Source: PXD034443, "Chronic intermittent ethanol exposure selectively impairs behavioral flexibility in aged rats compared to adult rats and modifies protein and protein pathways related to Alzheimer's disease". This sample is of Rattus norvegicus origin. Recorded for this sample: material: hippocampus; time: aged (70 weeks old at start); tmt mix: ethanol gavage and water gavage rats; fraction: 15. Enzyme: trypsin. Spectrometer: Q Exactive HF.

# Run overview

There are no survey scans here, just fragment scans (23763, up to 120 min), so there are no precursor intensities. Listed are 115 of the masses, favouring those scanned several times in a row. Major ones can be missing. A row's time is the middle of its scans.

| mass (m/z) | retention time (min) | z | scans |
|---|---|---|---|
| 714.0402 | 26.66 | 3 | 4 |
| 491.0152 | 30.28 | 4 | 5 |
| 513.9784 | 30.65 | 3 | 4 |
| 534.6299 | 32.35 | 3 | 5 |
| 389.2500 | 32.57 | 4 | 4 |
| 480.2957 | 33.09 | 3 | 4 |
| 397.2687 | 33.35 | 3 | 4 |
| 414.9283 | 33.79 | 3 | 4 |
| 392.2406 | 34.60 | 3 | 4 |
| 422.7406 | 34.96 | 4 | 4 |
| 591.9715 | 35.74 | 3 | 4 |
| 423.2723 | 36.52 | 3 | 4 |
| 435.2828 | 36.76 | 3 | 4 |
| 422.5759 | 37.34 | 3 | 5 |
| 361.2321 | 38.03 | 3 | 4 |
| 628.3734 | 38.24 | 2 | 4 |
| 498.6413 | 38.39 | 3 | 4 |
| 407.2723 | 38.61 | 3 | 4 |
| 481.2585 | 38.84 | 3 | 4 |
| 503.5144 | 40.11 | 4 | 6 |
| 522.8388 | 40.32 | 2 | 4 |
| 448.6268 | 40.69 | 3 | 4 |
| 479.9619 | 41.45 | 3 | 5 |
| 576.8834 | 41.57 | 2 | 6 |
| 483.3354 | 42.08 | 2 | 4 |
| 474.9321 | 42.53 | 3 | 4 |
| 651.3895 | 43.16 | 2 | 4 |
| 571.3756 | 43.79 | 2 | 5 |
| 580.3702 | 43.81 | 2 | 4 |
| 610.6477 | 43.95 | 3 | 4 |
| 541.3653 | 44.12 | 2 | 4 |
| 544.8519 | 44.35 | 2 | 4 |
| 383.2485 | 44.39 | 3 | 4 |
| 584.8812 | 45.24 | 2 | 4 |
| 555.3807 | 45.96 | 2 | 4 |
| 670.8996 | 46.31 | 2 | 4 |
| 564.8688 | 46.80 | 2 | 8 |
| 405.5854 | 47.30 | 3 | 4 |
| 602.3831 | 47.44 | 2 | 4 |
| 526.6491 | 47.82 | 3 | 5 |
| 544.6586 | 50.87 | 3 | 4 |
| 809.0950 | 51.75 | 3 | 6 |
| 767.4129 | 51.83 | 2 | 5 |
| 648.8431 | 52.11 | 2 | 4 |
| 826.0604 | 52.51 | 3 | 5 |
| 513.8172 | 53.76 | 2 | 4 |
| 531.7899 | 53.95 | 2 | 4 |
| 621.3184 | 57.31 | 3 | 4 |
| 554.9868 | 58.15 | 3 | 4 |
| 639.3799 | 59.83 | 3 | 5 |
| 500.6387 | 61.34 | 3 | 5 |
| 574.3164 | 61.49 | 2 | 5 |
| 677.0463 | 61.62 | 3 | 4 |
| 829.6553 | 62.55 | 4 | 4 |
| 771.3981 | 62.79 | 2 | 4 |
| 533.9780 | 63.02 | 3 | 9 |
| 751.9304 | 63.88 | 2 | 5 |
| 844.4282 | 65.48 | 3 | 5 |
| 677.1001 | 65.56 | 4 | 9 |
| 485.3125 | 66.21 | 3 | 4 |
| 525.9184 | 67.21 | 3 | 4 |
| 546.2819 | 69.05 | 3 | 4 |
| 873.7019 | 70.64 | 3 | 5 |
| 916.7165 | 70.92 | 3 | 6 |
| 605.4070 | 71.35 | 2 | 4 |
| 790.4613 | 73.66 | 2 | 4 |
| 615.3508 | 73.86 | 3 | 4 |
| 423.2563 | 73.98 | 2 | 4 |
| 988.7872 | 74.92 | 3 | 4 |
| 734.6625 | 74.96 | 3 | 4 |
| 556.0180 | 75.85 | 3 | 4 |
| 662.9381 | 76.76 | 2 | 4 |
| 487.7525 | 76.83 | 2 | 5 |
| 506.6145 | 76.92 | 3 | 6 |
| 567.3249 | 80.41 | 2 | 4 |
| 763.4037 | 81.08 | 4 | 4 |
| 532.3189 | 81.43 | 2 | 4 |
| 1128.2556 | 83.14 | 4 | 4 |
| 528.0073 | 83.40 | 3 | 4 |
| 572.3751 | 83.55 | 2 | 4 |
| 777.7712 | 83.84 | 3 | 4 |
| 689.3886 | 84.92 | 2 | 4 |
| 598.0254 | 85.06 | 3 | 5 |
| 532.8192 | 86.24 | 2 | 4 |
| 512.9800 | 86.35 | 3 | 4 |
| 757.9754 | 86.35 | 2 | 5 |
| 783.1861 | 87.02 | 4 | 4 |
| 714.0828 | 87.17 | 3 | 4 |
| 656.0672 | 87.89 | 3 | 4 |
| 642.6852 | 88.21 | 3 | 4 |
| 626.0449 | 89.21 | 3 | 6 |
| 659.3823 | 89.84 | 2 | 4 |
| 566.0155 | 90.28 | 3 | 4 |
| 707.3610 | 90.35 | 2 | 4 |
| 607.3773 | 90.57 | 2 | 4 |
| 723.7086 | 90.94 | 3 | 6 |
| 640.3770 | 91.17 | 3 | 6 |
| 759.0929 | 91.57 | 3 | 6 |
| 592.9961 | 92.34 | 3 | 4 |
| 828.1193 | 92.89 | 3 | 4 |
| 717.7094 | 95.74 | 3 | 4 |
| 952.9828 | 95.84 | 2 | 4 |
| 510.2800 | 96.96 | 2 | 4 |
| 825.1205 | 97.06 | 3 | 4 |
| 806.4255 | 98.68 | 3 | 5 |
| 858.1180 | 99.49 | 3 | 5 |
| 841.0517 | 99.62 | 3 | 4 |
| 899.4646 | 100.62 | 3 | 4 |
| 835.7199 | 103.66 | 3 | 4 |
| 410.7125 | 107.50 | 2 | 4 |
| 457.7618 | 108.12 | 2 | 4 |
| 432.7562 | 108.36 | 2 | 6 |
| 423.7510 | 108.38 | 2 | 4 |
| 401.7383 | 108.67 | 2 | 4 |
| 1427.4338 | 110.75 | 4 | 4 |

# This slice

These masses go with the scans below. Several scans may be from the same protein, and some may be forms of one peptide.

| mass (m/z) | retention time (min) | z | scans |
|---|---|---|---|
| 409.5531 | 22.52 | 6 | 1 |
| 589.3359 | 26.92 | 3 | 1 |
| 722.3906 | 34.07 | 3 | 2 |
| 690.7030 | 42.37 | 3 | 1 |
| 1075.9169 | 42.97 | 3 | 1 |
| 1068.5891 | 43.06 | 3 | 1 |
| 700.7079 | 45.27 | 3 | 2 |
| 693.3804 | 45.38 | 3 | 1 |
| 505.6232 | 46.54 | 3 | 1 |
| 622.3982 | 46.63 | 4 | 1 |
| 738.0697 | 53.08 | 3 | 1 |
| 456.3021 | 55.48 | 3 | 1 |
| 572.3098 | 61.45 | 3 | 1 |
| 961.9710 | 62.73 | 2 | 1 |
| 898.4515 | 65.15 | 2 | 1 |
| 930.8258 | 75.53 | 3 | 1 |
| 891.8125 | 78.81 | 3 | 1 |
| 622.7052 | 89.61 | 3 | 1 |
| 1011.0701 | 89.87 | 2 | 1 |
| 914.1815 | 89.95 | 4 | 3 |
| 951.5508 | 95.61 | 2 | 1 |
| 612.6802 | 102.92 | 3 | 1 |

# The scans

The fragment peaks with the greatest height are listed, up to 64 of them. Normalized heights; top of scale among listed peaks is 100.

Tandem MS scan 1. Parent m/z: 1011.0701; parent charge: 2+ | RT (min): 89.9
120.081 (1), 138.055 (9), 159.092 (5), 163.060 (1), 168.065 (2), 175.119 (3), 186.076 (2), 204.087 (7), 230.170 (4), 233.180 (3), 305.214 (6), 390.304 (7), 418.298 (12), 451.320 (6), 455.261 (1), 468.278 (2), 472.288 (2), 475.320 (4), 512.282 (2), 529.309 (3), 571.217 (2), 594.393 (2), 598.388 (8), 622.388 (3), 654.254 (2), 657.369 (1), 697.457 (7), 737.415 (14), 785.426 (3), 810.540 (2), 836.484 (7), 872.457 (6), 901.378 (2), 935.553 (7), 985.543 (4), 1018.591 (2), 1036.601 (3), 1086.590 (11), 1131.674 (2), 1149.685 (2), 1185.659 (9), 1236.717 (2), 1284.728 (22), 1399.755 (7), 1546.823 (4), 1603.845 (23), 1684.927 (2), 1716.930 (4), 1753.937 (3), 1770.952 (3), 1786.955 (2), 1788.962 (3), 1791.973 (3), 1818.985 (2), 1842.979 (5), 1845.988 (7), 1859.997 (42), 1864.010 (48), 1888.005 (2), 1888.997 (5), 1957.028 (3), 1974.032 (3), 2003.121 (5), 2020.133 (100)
Fragment assignments: 120.081 is Imm-F, 175.119 is y1, 305.214 is tag ion, 390.304 is a1, 418.298 is b1, 455.261 is y4-NH3, 472.288 is y4, 475.320 is b2, 512.282 is y5-NH3, 529.309 is y5, 594.393 is a3, 622.388 is b3, 657.369 is y6, 737.415 is b4, 785.426 is y8, 836.484 is b5, 872.457 is y9, 935.553 is b6, 985.543 is y10, 1018.591 is b7-H2O, 1036.601 is b7, 1086.590 is y11, 1131.674 is b8-H2O, 1149.685 is b8, 1185.659 is y12, 1236.717 is b9, 1284.728 is y13, 1399.755 is y14, 1546.823 is y15, 1603.845 is y16
Possible sequences:
1. (+304.21)-IGFDVVTLSGAQGPLSR 0.99

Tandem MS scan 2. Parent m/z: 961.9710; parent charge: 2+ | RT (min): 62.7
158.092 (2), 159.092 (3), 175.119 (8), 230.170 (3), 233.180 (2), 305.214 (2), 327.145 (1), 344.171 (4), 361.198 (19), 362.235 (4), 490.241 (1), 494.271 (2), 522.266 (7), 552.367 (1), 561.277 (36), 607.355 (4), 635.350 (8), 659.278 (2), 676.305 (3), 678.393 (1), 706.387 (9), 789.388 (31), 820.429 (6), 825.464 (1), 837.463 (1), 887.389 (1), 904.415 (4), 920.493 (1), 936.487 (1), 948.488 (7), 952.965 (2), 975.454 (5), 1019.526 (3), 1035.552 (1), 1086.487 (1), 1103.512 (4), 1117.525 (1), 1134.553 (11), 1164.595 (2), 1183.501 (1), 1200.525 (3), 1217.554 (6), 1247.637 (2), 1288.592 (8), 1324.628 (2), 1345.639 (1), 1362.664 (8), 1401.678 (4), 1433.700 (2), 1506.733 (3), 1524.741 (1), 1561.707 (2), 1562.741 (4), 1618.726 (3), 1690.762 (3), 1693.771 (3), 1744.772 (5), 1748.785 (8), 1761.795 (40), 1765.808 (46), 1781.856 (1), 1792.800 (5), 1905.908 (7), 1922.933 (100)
Fragment assignments: 158.092 is y1-NH3, 159.092 is Imm-W, 175.119 is y1, 305.214 is tag ion, 344.171 is y2-NH3, 361.198 is y2, 362.235 is b1, 490.241 is y3, 494.271 is a2, 522.266 is b2, 561.277 is y4, 607.355 is a3, 635.350 is b3, 659.278 is y5-NH3, 676.305 is y5, 678.393 is a4, 706.387 is b4, 789.388 is y6, 820.429 is b5, 887.389 is y7-NH3, 904.415 is y7, 920.493 is a6, 948.488 is b6, 952.965 is precursor-H2O²⁺, 975.454 is y8, 1019.526 is b7, 1086.487 is y9-NH3, 1103.512 is y9, 1117.525 is b8-NH3, 1134.553 is b8, 1200.525 is y10-NH3, 1217.554 is y10, 1247.637 is b9, 1288.592 is y11, 1345.639 is b10-NH3, 1362.664 is b10, 1401.678 is y12, 1433.700 is b11, 1561.707 is y13, 1562.741 is b12, 1922.933 is precursor
Possible sequences:
1. (+304.21)-GC(+57.02)LANQADLDAEWR 0.99

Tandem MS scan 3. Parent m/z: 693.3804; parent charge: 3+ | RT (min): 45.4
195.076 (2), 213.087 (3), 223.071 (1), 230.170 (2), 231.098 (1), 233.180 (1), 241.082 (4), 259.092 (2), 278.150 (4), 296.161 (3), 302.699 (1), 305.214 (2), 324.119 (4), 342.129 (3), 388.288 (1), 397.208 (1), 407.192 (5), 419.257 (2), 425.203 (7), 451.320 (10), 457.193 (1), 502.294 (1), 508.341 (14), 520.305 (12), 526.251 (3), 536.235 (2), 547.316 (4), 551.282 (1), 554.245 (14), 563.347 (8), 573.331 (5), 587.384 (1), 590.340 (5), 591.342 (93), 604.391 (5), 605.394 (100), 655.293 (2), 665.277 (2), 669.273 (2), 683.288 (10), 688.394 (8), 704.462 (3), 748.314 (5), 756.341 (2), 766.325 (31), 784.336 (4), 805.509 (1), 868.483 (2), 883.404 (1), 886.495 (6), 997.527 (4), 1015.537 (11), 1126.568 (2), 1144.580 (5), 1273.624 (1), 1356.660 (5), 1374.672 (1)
Fragment assignments: 213.087 is int. TE-H2O, 231.098 is int. TE, 241.082 is int. EE-H2O, 259.092 is int. EE, 278.150 is int. PPT-H2O, 296.161 is int. PPT, 305.214 is tag ion, 419.257 is b1, 425.203 is int. PPTE, 451.320 is y1, 457.193 is int. PTEE, 502.294 is b2-H2O, 508.341 is y2, 520.305 is b2, 554.245 is int. PPTEE, 563.347 is a3, 573.331 is b3-H2O, 587.384 is y3-H2O, 591.342 is b3, 605.394 is y3, 683.288 is int. PPTEEE, 688.394 is b4, 704.462 is y4, 805.509 is y5, 868.483 is b6-H2O, 886.495 is b6, 997.527 is b7-H2O, 1015.537 is b7, 1126.568 is b8-H2O, 1144.580 is b8, 1273.624 is b9, 1356.660 is b10-H2O, 1374.672 is b10
Possible sequences:
1. (+304.21)-NTAPPTEEETVPGK(+304.21) 0.99

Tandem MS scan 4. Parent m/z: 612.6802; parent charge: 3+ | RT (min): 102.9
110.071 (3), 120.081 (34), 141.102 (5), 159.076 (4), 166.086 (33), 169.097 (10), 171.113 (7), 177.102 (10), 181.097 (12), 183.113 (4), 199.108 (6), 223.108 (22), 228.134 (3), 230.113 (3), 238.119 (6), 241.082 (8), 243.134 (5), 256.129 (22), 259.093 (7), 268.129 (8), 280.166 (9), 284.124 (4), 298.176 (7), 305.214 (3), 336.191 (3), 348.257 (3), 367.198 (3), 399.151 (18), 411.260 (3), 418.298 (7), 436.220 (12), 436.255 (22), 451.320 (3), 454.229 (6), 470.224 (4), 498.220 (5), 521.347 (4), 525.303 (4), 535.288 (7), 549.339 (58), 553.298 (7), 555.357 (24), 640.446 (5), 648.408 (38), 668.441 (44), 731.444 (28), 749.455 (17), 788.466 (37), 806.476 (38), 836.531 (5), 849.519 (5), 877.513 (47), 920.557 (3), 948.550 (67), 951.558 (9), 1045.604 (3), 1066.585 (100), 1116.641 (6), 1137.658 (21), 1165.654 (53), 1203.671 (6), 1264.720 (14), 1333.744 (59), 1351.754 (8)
Fragment assignments: 120.081 is Imm-F, 141.102 is int. AP-CO, 159.076 is int. TG, 166.086 is y1, 169.097 is int. AP, 171.113 is int. LG, 181.097 is int. PT-H2O, 199.108 is int. PT, 223.108 is y2, 230.113 is int. TGA, 238.119 is int. PAS-H2O, 256.129 is int. PAS, 280.166 is int. PTV-H2O, 298.176 is int. PTV, 305.214 is tag ion, 336.191 is y3, 411.260 is int. PTVL, 436.255 is b1, 454.229 is int. PASPT, 521.347 is a2, 549.339 is b2, 553.298 is int. PASPTV, 648.408 is b3, 731.444 is b4-H2O, 749.455 is b4, 788.466 is b5-H2O, 806.476 is b5, 849.519 is a6, 877.513 is b6, 920.557 is a7, 948.550 is b7, 1045.604 is b8, 1116.641 is b9, 1203.671 is b10
Possible sequences:
1. (+304.21)-MIVTGAAPASPTVLGF 0.99

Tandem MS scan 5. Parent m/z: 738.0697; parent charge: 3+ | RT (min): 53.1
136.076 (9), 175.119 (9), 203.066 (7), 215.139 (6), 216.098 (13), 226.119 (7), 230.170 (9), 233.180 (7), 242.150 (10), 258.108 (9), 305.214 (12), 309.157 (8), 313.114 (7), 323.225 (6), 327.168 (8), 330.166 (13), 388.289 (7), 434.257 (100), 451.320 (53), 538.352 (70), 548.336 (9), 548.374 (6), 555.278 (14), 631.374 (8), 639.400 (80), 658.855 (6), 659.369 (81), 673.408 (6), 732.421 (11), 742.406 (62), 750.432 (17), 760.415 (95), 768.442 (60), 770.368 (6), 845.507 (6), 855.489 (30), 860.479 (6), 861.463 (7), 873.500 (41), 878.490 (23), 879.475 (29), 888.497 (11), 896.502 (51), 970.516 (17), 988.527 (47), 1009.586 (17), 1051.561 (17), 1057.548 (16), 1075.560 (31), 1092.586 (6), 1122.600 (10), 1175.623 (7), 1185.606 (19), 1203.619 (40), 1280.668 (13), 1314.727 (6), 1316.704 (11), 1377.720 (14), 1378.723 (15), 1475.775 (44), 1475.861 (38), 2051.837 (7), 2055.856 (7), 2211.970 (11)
Fragment assignments: 203.066 is int. DS, 215.139 is int. TL, 216.098 is int. SQ, 226.119 is int. PQ, 242.150 is int. QI, 258.108 is int. QE, 305.214 is tag ion, 309.157 is int. PQT-H2O, 327.168 is int. PQT, 330.166 is int. TLD, 434.257 is b1, 451.320 is y1, 538.352 is y2, 555.278 is int. PQTLD, 631.374 is a3, 639.400 is y3, 659.369 is b3, 732.421 is a4, 742.406 is b4-H2O, 750.432 is y4-H2O, 760.415 is b4, 768.442 is y4, 845.507 is a5, 855.489 is b5-H2O, 873.500 is b5, 878.490 is y5-H2O, 879.475 is y5-NH3, 896.502 is y5, 970.516 is b6-H2O, 988.527 is b6, 1009.586 is y6, 1057.548 is b7-H2O, 1075.560 is b7, 1175.623 is a8, 1185.606 is b8-H2O, 1203.619 is b8, 1316.704 is b9
Possible sequences:
1. (+304.21)-EPQTLDSQIQETSK(+304.21) 0.99

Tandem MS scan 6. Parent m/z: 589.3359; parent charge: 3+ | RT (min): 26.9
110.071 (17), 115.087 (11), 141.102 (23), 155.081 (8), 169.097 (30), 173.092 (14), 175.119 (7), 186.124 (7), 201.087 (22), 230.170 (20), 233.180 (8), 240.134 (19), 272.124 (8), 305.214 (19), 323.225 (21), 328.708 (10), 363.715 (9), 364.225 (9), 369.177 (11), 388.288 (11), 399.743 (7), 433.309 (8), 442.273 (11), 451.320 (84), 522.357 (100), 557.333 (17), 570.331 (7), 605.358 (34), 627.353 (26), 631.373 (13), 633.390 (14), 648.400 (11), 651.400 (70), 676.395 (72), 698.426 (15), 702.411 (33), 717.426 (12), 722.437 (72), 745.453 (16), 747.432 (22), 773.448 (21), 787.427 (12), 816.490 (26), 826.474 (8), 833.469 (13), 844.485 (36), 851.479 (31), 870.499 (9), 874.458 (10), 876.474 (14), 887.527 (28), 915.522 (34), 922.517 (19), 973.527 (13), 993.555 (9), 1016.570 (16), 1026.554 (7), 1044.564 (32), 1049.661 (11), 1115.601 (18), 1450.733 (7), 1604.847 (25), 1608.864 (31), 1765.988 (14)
Fragment assignments: 141.102 is int. AP-CO, 169.097 is int. AP, 173.092 is int. AE-CO, 201.087 is int. AE, 240.134 is int. APA, 272.124 is int. AAE, 305.214 is tag ion, 369.177 is int. PAAE, 433.309 is y1-H2O, 451.320 is y1, 522.357 is y2, 605.358 is b3, 633.390 is y3-H2O, 648.400 is a4, 651.400 is y3, 676.395 is b4, 722.437 is y4, 745.453 is a5, 773.448 is b5, 816.490 is a6, 826.474 is b6-H2O, 833.469 is y5-H2O, 844.485 is b6, 851.479 is y5, 887.527 is a7, 915.522 is b7, 922.517 is y6, 993.555 is y7, 1016.570 is a8, 1026.554 is b8-H2O, 1044.564 is b8, 1115.601 is b9, 1765.988 is precursor
Possible sequences:
1. K(+304.21)GDAPAAEAEAK(+304.21) 0.95

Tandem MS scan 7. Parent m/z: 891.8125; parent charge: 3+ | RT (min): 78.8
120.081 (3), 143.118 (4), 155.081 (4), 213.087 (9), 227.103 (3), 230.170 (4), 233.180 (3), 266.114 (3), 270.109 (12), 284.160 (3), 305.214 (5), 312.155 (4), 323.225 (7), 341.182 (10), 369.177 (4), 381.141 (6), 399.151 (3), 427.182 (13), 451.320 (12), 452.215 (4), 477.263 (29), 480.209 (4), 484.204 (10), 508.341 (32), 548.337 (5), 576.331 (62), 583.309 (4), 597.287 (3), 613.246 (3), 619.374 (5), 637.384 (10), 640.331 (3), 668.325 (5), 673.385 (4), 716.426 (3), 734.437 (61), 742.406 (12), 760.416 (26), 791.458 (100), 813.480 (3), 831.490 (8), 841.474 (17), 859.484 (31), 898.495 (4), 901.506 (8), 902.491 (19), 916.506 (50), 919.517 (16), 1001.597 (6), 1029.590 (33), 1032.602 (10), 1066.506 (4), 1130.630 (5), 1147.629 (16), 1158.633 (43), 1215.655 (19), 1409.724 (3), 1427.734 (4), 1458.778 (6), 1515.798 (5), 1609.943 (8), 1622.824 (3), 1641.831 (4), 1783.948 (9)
Fragment assignments: 155.081 is int. GP, 213.087 is int. PD, 227.103 is int. PE, 270.109 is int. GPD, 284.160 is int. VPS, 305.214 is tag ion, 312.155 is int. DVP, 341.182 is int. PSVG, 369.177 is int. GPDV, 399.151 is int. EGPD, 427.182 is int. PDVD, 451.320 is y1, 477.263 is b2, 508.341 is y2, 548.337 is a3, 576.331 is b3, 583.309 is int. PSVGLE, 619.374 is y3-H2O, 637.384 is y3, 668.325 is int. PDVDLQ, 673.385 is b4, 716.426 is y4-H2O, 734.437 is y4, 742.406 is b5-H2O, 760.416 is b5, 791.458 is y5, 831.490 is a6, 841.474 is b6-H2O, 859.484 is b6, 898.495 is b7-H2O, 901.506 is y6-H2O, 902.491 is y6-NH3, 916.506 is b7, 919.517 is y6, 1001.597 is a8, 1029.590 is b8, 1032.602 is y7, 1147.629 is y8, 1158.633 is b9, 1215.655 is b10, 1409.724 is b12-H2O, 1427.734 is b12, 1458.778 is y11, 1515.798 is y12, 1641.831 is b14
Possible sequences:
1. (+304.21)-GDVPSVGLEGPDVDLQGPEGK(+304.21) 0.99

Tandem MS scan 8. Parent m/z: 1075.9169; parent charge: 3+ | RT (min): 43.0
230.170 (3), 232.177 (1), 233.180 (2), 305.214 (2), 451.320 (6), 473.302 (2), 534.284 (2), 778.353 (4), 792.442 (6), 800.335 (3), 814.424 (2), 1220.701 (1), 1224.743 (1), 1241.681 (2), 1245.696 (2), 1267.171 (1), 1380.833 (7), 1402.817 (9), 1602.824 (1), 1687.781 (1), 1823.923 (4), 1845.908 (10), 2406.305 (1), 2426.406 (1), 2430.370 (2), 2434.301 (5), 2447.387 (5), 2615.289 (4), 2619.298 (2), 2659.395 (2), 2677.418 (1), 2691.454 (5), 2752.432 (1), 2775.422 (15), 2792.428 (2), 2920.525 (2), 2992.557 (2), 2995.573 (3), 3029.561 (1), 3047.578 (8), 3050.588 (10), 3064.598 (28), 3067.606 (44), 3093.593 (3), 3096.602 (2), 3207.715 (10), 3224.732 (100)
Fragment assignments: none
Possible sequences: no peptide assigned

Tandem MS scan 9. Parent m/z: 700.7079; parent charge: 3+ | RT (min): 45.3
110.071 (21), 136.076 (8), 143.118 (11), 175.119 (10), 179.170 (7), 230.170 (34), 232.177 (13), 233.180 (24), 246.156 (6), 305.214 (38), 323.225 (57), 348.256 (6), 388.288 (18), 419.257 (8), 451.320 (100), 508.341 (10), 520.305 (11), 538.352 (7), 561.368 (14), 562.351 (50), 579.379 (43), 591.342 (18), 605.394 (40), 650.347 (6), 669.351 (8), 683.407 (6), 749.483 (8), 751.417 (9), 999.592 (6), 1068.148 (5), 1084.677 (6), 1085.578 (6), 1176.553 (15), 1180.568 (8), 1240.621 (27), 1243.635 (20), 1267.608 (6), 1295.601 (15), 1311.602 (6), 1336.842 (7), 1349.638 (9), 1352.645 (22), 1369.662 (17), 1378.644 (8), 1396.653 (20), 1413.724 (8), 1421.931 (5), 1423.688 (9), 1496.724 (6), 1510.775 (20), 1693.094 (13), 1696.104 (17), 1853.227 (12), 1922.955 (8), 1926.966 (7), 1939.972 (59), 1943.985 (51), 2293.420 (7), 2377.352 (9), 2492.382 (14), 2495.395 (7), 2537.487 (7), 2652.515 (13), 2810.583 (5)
Against scan 3, the neutral mass is about 21.98 Da heavier. Shared peaks include scan 3's b1, b2, b3, y1, y2 and y3. Moved by the same mass: scan 3's b9 to 1295.601, b10 to 1396.653.
Fragment assignments: 305.214 is tag ion, 419.257 is b1, 451.320 is y1, 508.341 is y2, 520.305 is b2, 591.342 is b3, 605.394 is y3, 1085.578 is y7, 1267.608 is a9, 1295.601 is b9, 1378.644 is b10-H2O, 1396.653 is b10
Possible sequences:
1. (+304.21)-NTAPPTEEETVPGK(+304.21) + a sodium ion in place of a proton (+21.982 Da) (site open) 0.90

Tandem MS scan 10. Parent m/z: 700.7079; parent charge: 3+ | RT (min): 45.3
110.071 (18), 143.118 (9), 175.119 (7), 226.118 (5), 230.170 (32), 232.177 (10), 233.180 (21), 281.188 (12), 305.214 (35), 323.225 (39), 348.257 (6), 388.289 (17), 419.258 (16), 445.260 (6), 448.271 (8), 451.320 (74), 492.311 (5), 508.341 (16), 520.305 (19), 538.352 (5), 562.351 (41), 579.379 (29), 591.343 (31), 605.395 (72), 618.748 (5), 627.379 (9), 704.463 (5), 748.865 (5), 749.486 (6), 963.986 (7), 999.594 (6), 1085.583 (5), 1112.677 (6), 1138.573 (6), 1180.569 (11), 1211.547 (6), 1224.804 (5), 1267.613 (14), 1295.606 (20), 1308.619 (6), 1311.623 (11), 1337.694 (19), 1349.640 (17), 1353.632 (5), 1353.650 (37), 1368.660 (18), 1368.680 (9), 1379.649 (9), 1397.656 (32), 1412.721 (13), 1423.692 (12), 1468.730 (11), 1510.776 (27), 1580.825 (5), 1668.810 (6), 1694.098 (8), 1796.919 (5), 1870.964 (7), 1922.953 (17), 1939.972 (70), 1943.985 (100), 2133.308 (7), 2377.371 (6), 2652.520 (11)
Same precursor as scan 9 and at about the same time. Recurring here: scan 9's b1, b2, b3, b9, y1, y2, y3 and y7.
Fragment assignments: 305.214 is tag ion, 419.258 is b1, 451.320 is y1, 492.311 is a2, 508.341 is y2, 520.305 is b2, 591.343 is b3, 605.395 is y3, 704.463 is y4, 1085.583 is y7, 1267.613 is a9, 1295.606 is b9, 1412.721 is y10, 1580.825 is y12
Possible sequences:
1. (+304.21)-NTAPPTEEETVPGK(+304.21) with a sodium ion in place of a proton (+21.982 Da); the site is not settled 0.90

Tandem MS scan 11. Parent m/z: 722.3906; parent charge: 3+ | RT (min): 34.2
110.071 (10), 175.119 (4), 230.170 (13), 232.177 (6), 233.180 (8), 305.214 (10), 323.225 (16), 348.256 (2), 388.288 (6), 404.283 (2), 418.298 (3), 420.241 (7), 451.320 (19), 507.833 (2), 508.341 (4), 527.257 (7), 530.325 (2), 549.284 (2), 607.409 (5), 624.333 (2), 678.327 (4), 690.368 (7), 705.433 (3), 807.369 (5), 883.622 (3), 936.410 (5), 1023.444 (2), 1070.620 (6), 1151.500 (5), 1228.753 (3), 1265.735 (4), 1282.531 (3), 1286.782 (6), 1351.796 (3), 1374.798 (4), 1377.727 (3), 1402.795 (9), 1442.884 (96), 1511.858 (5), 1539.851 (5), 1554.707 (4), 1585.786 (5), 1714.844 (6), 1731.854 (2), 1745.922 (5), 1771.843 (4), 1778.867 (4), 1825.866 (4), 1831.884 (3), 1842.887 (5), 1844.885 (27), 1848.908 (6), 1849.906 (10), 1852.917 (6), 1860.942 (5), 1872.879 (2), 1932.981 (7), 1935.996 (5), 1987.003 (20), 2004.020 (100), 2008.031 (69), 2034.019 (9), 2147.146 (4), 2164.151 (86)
Fragment assignments: 305.214 is tag ion, 420.241 is b1, 451.320 is y1, 507.833 is y3²⁺, 549.284 is b2, 678.327 is b3, 807.369 is b4, 883.622 is y2, 936.410 is b5, 1023.444 is b6, 1151.500 is b7, 1282.531 is b8, 1714.844 is b9, 1745.922 is y9
Possible sequences:
1. (+304.21)-DEEEESQMK(+304.21)K(+304.21) 0.90

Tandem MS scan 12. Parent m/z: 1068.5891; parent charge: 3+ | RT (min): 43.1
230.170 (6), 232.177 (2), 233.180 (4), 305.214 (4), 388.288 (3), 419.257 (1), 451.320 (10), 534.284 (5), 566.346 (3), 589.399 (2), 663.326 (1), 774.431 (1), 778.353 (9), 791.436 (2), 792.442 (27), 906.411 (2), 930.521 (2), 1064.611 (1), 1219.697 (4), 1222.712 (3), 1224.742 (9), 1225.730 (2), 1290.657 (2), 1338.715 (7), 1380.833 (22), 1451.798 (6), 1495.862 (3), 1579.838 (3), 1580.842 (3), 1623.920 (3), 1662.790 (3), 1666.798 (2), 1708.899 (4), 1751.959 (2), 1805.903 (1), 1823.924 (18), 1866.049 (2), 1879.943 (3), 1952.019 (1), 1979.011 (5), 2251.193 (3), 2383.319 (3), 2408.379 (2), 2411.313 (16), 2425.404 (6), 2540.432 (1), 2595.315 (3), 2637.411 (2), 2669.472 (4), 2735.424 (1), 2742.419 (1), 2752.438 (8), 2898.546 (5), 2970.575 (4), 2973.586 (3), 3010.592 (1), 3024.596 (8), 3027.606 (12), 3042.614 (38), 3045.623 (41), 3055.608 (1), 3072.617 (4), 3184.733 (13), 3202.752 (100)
Fragment assignments: 305.214 is tag ion, 419.257 is b1, 451.320 is y1, 534.284 is b2, 566.346 is y2, 589.399 is int. GVK(+304.21), 663.326 is b3, 774.431 is y4-H2O, 778.353 is b4, 792.442 is y4, 906.411 is b5, 1224.742 is y5, 1338.715 is b6, 1380.833 is y7, 1451.798 is b7, 1495.862 is y8, 1580.842 is b8, 1623.920 is y9, 1708.899 is b9, 1805.903 is b10-H2O, 1823.924 is b10, 1866.049 is y11, 2408.379 is y13-H2O, 2735.424 is b16-H2O
Possible sequences:
1. (+304.21)-NDEDQK(+304.21)IEQDGVK(+304.21)PEDK(+304.21) 0.99

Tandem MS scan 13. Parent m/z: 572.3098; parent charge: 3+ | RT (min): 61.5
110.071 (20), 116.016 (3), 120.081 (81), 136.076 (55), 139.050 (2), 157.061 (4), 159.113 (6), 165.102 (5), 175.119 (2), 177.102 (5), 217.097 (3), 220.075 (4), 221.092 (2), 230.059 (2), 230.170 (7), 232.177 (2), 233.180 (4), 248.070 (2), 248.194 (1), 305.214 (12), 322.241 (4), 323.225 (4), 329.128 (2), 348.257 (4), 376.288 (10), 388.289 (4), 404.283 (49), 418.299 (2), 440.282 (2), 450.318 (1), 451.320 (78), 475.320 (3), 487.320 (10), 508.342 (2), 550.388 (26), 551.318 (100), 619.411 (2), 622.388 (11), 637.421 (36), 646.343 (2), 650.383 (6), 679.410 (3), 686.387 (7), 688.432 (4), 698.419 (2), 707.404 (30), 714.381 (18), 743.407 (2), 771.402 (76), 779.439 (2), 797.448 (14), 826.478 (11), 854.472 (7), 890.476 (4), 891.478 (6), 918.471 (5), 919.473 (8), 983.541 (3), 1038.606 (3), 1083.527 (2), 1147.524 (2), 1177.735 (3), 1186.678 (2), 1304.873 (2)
Fragment assignments: 120.081 is Imm-F, 136.076 is Imm-Y, 220.075 is int. C(+57.02)S-CO, 221.092 is int. YG, 230.059 is int. C(+57.02)S-H2O, 248.070 is int. C(+57.02)S, 305.214 is tag ion, 376.288 is a1, 404.283 is b1, 451.320 is y1, 487.320 is b2-CH4SO, 550.388 is y2, 551.318 is b2, 619.411 is y3-H2O, 637.421 is y3, 650.383 is b3-CH4SO, 686.387 is a3, 707.404 is b4-CH4SO, 714.381 is b3, 743.407 is a4, 771.402 is b4, 779.439 is y4-H2O, 797.448 is y4, 854.472 is b5-CH4SO, 890.476 is a5, 918.471 is b5, 1147.524 is b7-H2O
Possible sequences:
1. (+304.21)-VM(+15.99)YGFC(+57.02)SVK(+304.21) 0.99

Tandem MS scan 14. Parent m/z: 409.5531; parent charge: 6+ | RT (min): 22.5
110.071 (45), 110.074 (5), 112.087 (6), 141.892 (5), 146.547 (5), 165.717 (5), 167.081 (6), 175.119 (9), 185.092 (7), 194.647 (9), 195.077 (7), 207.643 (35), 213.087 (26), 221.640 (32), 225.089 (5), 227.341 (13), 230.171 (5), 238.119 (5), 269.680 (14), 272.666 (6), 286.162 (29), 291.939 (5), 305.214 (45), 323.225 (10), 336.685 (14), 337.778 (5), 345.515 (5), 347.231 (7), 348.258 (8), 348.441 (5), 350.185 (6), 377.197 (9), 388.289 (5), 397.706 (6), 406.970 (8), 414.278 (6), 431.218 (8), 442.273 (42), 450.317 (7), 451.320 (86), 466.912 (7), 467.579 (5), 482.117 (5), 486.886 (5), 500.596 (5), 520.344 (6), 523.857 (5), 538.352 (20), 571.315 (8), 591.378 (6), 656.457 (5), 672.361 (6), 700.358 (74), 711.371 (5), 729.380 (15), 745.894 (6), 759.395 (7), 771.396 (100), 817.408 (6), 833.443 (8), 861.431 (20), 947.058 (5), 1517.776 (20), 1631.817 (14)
Fragment assignments: 110.071 is Imm-H, 112.087 is Imm-R-NH3, 185.092 is int. PN(+0.98)-CO, 213.087 is int. PN(+0.98), 221.640 is b1²⁺, 269.680 is y2²⁺, 286.162 is b2²⁺, 305.214 is tag ion, 377.197 is b4-H2O²⁺, 414.278 is a1, 442.273 is b1, 451.320 is y1, 520.344 is y2-H2O, 538.352 is y2, 571.315 is b2, 591.378 is y3-H2O, 672.361 is a3, 700.358 is b3, 759.395 is b11²⁺, 771.396 is b4, 1517.776 is b11, 1631.817 is b12
Possible sequences:
1. (+304.21)-HEEAPGHRPTTNPN(+0.98)ASK(+304.21) 0.70
2. (+304.21)-HEEAPGHRPTTN(+0.98)PNASK(+304.21) 0.15

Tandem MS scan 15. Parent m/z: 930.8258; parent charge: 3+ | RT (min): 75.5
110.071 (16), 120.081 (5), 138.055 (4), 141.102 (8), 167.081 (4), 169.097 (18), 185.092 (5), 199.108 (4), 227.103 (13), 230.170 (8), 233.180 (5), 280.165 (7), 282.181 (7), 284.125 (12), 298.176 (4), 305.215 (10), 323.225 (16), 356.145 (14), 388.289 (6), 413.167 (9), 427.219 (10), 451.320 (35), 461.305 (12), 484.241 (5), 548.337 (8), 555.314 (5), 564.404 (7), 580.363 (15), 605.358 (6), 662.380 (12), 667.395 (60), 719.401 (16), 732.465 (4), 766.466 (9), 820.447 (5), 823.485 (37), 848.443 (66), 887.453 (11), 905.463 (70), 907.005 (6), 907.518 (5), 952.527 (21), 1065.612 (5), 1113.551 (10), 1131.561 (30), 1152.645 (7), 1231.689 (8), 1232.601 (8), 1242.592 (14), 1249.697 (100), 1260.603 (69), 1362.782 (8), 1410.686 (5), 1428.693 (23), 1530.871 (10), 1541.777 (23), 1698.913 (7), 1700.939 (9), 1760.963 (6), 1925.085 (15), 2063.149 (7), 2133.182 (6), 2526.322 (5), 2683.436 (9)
Fragment assignments: 141.102 is int. PA-CO, 167.081 is int. PS-H2O, 169.097 is int. PA, 185.092 is int. PS, 199.108 is int. PE-CO, 227.103 is int. PE, 280.165 is int. LPS-H2O, 282.181 is int. PAL, 284.125 is int. EGP, 298.176 is int. LPS, 305.215 is tag ion, 356.145 is int. PEE, 413.167 is int. EGPE, 427.219 is int. PSLE, 451.320 is y1, 461.305 is b2, 484.241 is int. PSLEG, 548.337 is b3, 580.363 is y2, 605.358 is b4, 662.380 is b5, 667.395 is y3, 719.401 is b6, 766.466 is y4, 820.447 is a7, 823.485 is y5, 848.443 is b7, 887.453 is b8-H2O, 905.463 is b8, 952.527 is y6, 1065.612 is y7, 1113.551 is b10-H2O, 1131.561 is b10, 1152.645 is y8, 1231.689 is y9-H2O, 1232.601 is a11, 1242.592 is b11-H2O, 1249.697 is y9, 1260.603 is b11, 1362.782 is y10, 1410.686 is b13-H2O, 1428.693 is b13, 1530.871 is y12, 1541.777 is b14
Possible sequences:
1. (+304.21)-GVSGGGEGPEEPALPSLEGVSEK(+304.21) 0.99

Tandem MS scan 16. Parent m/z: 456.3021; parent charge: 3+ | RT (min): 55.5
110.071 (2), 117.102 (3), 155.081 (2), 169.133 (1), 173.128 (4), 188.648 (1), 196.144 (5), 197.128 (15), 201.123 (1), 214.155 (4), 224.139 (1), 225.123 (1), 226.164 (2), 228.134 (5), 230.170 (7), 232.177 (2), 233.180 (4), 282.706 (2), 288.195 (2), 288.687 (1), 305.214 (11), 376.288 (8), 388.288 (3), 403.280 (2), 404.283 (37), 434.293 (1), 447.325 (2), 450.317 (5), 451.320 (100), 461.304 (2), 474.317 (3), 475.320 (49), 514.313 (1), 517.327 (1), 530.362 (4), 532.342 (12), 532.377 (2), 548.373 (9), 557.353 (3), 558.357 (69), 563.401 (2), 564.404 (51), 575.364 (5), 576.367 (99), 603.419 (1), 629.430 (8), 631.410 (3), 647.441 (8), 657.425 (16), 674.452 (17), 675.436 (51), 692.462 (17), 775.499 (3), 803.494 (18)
Fragment assignments: 173.128 is int. TV-CO, 201.123 is int. TV, 226.164 is y1²⁺, 228.134 is int. VQ, 282.706 is y2²⁺, 305.214 is tag ion, 376.288 is a1, 404.283 is b1, 434.293 is y1-NH3, 447.325 is a2, 451.320 is y1, 475.320 is b2, 548.373 is a3, 558.357 is b3-H2O, 564.404 is y2, 576.367 is b3, 647.441 is a4, 657.425 is b4-H2O, 674.452 is y3-H2O, 675.436 is b4, 692.462 is y3, 775.499 is a5, 803.494 is b5
Possible sequences:
1. (+304.21)-VATVQIK(+304.21) 0.99

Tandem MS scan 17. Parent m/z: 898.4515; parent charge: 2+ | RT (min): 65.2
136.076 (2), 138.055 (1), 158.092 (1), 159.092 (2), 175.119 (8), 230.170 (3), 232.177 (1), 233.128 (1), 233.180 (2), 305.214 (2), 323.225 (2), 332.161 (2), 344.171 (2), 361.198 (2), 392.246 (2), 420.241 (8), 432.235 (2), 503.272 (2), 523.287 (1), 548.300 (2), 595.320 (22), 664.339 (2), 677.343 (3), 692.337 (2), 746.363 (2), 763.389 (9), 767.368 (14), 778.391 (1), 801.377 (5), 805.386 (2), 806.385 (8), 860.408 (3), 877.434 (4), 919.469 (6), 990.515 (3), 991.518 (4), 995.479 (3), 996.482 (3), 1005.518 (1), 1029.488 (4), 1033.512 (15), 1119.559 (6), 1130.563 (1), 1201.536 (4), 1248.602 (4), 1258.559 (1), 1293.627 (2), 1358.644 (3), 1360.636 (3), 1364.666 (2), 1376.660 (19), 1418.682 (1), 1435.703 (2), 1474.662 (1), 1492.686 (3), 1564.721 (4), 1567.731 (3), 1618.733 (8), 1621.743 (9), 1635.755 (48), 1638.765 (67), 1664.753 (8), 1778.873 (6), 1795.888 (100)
Fragment assignments: 136.076 is Imm-Y, 158.092 is y1-NH3, 159.092 is Imm-W, 175.119 is y1, 305.214 is tag ion, 332.161 is int. PYA, 344.171 is y2-NH3, 361.198 is y2, 392.246 is a1, 420.241 is b1, 432.235 is y3, 503.272 is y4, 548.300 is b2, 677.343 is b3, 746.363 is y6-NH3, 763.389 is y6, 778.391 is a4, 806.385 is b4, 860.408 is y7-NH3, 877.434 is y7, 919.469 is b5, 990.515 is y8, 1005.518 is a6, 1033.512 is b6, 1119.559 is y9, 1130.563 is b7, 1248.602 is y10, 1293.627 is b8, 1358.644 is y11-H2O, 1364.666 is b9, 1376.660 is y11, 1418.682 is b10-NH3, 1435.703 is b10, 1795.888 is precursor
Possible sequences:
1. (+304.21)-DQEELNPYAAWR 0.99

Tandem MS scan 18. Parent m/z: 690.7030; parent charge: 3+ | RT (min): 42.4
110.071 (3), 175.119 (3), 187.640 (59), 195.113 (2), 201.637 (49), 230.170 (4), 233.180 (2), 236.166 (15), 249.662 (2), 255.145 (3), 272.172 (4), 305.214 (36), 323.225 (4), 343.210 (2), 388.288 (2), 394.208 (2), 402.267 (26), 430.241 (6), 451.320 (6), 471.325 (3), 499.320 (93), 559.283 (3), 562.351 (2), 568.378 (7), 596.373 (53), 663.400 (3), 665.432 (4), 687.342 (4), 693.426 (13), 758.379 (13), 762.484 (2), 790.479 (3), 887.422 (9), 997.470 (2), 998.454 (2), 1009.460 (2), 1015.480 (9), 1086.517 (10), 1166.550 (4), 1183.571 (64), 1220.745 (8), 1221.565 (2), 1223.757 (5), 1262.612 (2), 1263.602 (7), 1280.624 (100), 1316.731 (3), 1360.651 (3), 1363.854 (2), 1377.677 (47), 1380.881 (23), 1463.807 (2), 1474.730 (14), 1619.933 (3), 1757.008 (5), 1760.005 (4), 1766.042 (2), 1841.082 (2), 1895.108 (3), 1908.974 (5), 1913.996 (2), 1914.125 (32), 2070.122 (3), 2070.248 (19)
Fragment assignments: 175.119 is y1, 195.113 is int. PP, 255.145 is y2-NH3, 272.172 is y2, 305.214 is tag ion, 343.210 is y3, 394.208 is int. PPAQ, 402.267 is b1, 430.241 is y4, 471.325 is a2, 499.320 is b2, 559.283 is y5, 568.378 is a3, 596.373 is b3, 665.432 is a4, 687.342 is y6, 693.426 is b4, 758.379 is y7, 762.484 is a5, 790.479 is b5, 887.422 is y8, 997.470 is y9-H2O, 998.454 is y9-NH3, 1015.480 is y9, 1086.517 is y10, 1166.550 is y11-NH3, 1183.571 is y11, 1262.612 is y12-H2O, 1263.602 is y12-NH3, 1280.624 is y12, 1360.651 is y13-NH3, 1377.677 is y13, 1474.730 is y14
Possible sequences:
1. (+304.21)-PPPPPPPAQEAQESAPR 0.99

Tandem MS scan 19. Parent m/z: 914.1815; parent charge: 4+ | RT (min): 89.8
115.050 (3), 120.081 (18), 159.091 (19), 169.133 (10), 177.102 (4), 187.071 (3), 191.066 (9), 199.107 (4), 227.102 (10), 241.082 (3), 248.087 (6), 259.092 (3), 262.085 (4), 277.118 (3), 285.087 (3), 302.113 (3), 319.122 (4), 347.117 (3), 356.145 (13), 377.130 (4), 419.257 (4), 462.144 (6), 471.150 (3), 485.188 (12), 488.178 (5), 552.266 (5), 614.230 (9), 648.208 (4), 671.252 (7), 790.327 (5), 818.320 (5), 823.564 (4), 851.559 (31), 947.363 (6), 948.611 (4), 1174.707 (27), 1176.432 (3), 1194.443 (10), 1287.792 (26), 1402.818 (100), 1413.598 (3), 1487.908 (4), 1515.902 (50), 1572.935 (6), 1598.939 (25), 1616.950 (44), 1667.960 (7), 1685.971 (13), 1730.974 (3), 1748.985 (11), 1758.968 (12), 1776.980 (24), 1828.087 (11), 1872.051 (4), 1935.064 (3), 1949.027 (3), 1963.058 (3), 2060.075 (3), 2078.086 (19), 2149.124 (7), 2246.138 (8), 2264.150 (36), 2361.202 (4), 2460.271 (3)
Fragment assignments: 115.050 is int. GG, 120.081 is Imm-F, 159.091 is Imm-W, 187.071 is int. DA, 191.066 is y2, 199.107 is int. PE-CO, 227.102 is int. PE, 241.082 is int. EE-H2O, 248.087 is y3, 259.092 is int. EE, 262.085 is int. TC(+57.02), 277.118 is int. FE, 302.113 is int. WD, 319.122 is int. C(+57.02)W-CO, 347.117 is int. C(+57.02)W, 356.145 is int. PEE, 377.130 is y4, 419.257 is b1, 462.144 is int. C(+57.02)WD, 485.188 is int. PEEE, 488.178 is int. WDAD, 552.266 is int. PPEID, 614.230 is int. PEEEE, 671.252 is int. PEEEEG, 823.564 is a2, 851.559 is b2, 948.611 is b3, 1174.707 is b5, 1176.432 is y11-H2O, 1194.443 is y11, 1287.792 is b6, 1402.818 is b7, 1487.908 is a8, 1515.902 is b8, 1598.939 is b9-H2O, 1616.950 is b9, 1748.985 is a10, 1758.968 is b10-H2O, 1776.980 is b10, 1935.064 is a11, 1963.058 is b11, 2060.075 is b12-H2O, 2078.086 is b12, 2149.124 is b13, 2246.138 is b14-H2O, 2264.150 is b14, 2361.202 is b15, 2460.271 is b16
Possible sequences:
1. (+304.21)-NK(+304.21)PPEIDITC(+57.02)WDADPVPEEEEGFEGGD 0.99

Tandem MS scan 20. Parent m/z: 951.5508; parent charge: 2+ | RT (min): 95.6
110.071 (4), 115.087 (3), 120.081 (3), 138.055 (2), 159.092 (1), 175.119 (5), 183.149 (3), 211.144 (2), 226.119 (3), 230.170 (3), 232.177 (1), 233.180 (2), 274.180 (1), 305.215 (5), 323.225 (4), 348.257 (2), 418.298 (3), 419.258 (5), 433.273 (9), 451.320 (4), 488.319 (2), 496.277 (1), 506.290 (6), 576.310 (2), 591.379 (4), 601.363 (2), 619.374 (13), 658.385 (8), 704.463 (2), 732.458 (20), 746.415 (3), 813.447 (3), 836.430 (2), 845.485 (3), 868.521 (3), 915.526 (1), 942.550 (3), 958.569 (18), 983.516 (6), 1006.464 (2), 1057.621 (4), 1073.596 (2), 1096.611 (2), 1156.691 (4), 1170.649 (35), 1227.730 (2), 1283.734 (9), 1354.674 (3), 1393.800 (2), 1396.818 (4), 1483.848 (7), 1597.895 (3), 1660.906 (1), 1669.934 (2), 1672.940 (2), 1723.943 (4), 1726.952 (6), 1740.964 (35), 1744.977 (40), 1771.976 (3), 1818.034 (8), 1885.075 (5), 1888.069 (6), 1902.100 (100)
Fragment assignments: 175.119 is y1, 305.215 is tag ion, 419.258 is b1, 496.277 is int. PDIVA, 506.290 is b2, 576.310 is y5, 591.379 is a3, 601.363 is b3-H2O, 619.374 is b3, 704.463 is a4, 732.458 is b4, 746.415 is y7, 845.485 is y8, 942.550 is precursor-H2O²⁺, 958.569 is y9, 1057.621 is b7, 1073.596 is y10, 1156.691 is b8, 1170.649 is y11, 1227.730 is b9, 1283.734 is y12, 1396.818 is y13, 1483.848 is y14, 1902.100 is precursor
Possible sequences:
1. (+304.21)-NSLLPDIVAVVQSSR 0.99

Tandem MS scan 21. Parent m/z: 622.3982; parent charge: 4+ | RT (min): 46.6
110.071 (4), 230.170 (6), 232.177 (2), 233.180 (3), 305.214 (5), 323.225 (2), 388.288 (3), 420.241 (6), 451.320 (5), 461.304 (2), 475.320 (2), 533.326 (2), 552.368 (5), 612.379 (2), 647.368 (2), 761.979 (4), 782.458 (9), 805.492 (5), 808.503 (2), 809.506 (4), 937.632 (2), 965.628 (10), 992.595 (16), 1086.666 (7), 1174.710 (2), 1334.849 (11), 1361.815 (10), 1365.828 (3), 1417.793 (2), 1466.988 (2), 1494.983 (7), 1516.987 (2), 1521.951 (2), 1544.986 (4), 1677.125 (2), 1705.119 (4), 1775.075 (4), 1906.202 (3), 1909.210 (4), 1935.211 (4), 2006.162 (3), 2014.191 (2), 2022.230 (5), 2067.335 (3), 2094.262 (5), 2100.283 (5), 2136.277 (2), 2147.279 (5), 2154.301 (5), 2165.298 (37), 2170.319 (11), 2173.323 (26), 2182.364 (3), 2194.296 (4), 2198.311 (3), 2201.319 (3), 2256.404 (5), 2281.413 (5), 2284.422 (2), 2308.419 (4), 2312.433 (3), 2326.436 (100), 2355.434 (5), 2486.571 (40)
Fragment assignments: 305.214 is tag ion, 420.241 is b1, 451.320 is y1, 533.326 is b2, 552.368 is y2, 782.458 is y4, 937.632 is a3, 965.628 is b3, 992.595 is y6, 1466.988 is a5, 1494.983 is b5, 1521.951 is y8, 1677.125 is a7, 1705.119 is b7, 1935.211 is b9, 2067.335 is y10, 2486.571 is precursor
Possible sequences:
1. (+304.21)-DLK(+304.21)PK(+304.21)PITETK(+304.21) 0.99

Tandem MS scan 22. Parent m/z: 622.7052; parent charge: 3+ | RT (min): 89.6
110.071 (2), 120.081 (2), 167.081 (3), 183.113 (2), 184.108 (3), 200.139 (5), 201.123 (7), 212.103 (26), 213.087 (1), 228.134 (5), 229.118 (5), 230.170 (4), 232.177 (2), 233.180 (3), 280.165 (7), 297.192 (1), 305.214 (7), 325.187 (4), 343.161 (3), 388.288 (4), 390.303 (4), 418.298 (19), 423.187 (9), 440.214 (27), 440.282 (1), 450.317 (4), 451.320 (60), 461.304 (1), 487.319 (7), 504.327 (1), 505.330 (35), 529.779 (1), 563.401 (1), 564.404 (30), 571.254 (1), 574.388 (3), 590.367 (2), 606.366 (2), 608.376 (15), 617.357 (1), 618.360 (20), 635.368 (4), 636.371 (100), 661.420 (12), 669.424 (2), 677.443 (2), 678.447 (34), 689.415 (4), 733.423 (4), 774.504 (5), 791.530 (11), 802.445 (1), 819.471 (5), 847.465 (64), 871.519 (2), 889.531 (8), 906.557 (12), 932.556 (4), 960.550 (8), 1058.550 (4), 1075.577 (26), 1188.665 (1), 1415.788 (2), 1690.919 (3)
Fragment assignments: 184.108 is int. PN-CO, 200.139 is int. NI-CO, 201.123 is int. ID-CO, 212.103 is int. PN, 228.134 is int. NI, 229.118 is int. ID, 305.214 is tag ion, 325.187 is int. PNI, 343.161 is int. NID, 390.303 is a1, 418.298 is b1, 440.214 is int. PNID, 451.320 is y1, 487.319 is b2-H2O, 505.330 is b2, 564.404 is y2, 608.376 is a3, 618.360 is b3-H2O, 636.371 is b3, 661.420 is y3-NH3, 678.447 is y3, 733.423 is b4, 774.504 is y4-NH3, 791.530 is y4, 819.471 is a5, 847.465 is b5, 889.531 is y5-NH3, 906.557 is y5, 932.556 is a6, 960.550 is b6, 1058.550 is b7-NH3, 1075.577 is b7, 1188.665 is b8, 1415.788 is b10
Possible sequences:
1. (+304.21)-ISMPNIDLNLK(+304.21) 0.99

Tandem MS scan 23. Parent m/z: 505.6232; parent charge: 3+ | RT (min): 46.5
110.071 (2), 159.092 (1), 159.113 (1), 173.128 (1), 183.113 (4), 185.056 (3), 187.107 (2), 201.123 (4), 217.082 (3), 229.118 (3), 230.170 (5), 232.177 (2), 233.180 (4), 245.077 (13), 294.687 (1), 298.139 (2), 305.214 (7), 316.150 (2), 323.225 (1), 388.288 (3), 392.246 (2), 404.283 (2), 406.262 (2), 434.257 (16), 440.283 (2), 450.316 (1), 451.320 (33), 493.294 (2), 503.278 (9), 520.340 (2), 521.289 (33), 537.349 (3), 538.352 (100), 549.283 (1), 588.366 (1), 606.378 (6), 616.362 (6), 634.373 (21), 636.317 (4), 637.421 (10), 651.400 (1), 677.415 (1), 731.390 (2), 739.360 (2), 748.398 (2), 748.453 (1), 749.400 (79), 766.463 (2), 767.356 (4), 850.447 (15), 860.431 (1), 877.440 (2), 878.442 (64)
Fragment assignments: 159.113 is int. VS-CO, 173.128 is int. SL-CO, 183.113 is int. SL-H2O, 187.107 is int. VS, 201.123 is int. SL, 217.082 is int. DE-CO, 229.118 is int. LD, 245.077 is int. DE, 298.139 is int. SLD-H2O, 305.214 is tag ion, 316.150 is int. SLD, 406.262 is a1, 434.257 is b1, 451.320 is y1, 493.294 is a2, 503.278 is b2-H2O, 520.340 is y2-H2O, 521.289 is b2, 538.352 is y2, 606.378 is a3, 616.362 is b3-H2O, 634.373 is b3, 637.421 is y3, 731.390 is b4-H2O, 748.453 is y4-H2O, 749.400 is b4, 766.463 is y4, 850.447 is a5, 860.431 is b5-H2O, 878.442 is b5
Possible sequences:
1. (+304.21)-ESLDEVSK(+304.21) 0.99

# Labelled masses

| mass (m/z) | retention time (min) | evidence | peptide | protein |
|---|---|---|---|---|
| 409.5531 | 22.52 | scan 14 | (+304.21)-HEEAPGHRPTTNPN(+0.98)ASK(+304.21) (uncertain) | Csrp1 |
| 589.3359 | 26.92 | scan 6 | K(+304.21)GDAPAAEAEAK(+304.21) | Gap43 |
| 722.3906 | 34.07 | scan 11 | (+304.21)-DEEEESQMK(+304.21)K(+304.21) | Dbn1 |
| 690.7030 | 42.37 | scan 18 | (+304.21)-PPPPPPPAQEAQESAPR | Dbn1 |
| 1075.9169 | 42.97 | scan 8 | no label | - |
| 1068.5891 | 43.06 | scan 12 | (+304.21)-NDEDQK(+304.21)IEQDGVK(+304.21)PEDK(+304.21) | Gap43 |
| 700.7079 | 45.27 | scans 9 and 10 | (+304.21)-NTAPPTEEETVPGK(+304.21) plus a sodium ion in place of a proton (+21.982 Da), site not determined | Map4 |
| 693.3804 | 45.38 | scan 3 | (+304.21)-NTAPPTEEETVPGK(+304.21) | Map4 |
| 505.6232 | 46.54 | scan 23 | (+304.21)-ESLDEVSK(+304.21) | Timm44 |
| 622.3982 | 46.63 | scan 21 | (+304.21)-DLK(+304.21)PK(+304.21)PITETK(+304.21) | Map4 |
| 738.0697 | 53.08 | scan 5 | (+304.21)-EPQTLDSQIQETSK(+304.21) | a variant or close relative of Map4 |
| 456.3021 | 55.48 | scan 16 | (+304.21)-VATVQIK(+304.21) | Map4 |
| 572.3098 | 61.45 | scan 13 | (+304.21)-VM(+15.99)YGFC(+57.02)SVK(+304.21) | Dbn1 |
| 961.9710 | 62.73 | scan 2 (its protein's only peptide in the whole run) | (+304.21)-GC(+57.02)LANQADLDAEWR | Gpc1 (rests on one peptide) |
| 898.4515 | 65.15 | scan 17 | (+304.21)-DQEELNPYAAWR | Timm44 |
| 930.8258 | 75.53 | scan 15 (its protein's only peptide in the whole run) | (+304.21)-GVSGGGEGPEEPALPSLEGVSEK(+304.21) | Ring1 (rests on one peptide) |
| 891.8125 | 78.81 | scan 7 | (+304.21)-GDVPSVGLEGPDVDLQGPEGK(+304.21) | Ahnak |
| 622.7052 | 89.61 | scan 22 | (+304.21)-ISMPNIDLNLK(+304.21) | Ahnak |
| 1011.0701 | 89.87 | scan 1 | (+304.21)-IGFDVVTLSGAQGPLSR | Ntpcr |
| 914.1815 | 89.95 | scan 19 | (+304.21)-NK(+304.21)PPEIDITC(+57.02)WDADPVPEEEEGFEGGD | Dbn1 |
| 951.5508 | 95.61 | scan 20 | (+304.21)-NSLLPDIVAVVQSSR | Ntpcr |
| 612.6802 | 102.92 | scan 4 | (+304.21)-MIVTGAAPASPTVLGF | Acsl6 |

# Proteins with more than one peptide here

- Scans 1 and 20: 2 peptides of Nucleoside-triphosphatase, cancer-related (Ntpcr, A0A8I6GIM3). These scans cover residues 109-125 and 236-250 of its 251 residues.
- Scans 3, 5, 9, 10, 16 and 21: 4 peptides of Microtubule-associated protein 4 (Map4, Q5M7W5) or of its close relatives.
- Scans 6 and 12: 2 peptides of Neuromodulin (Gap43, P07936). These scans cover residues 14-30 and 56-67 of its 226 residues.
- Scans 7 and 22: 2 peptides of AHNAK nucleoprotein (Ahnak, A0ABK0LFP9). These scans cover residues 1474-1484 and 5012-5032 of its 5678 residues.
- Scans 11, 13, 18 and 19: 4 peptides of Drebrin (Dbn1, Q07266). These scans cover residues 63-71, 262-271, 413-429 and 681-707 of its 707 residues.
- Scans 17 and 23: 2 peptides of Mitochondrial import inner membrane translocase subunit TIM44 (Timm44, O35094). These scans cover residues 132-139 and 429-440 of its 453 residues.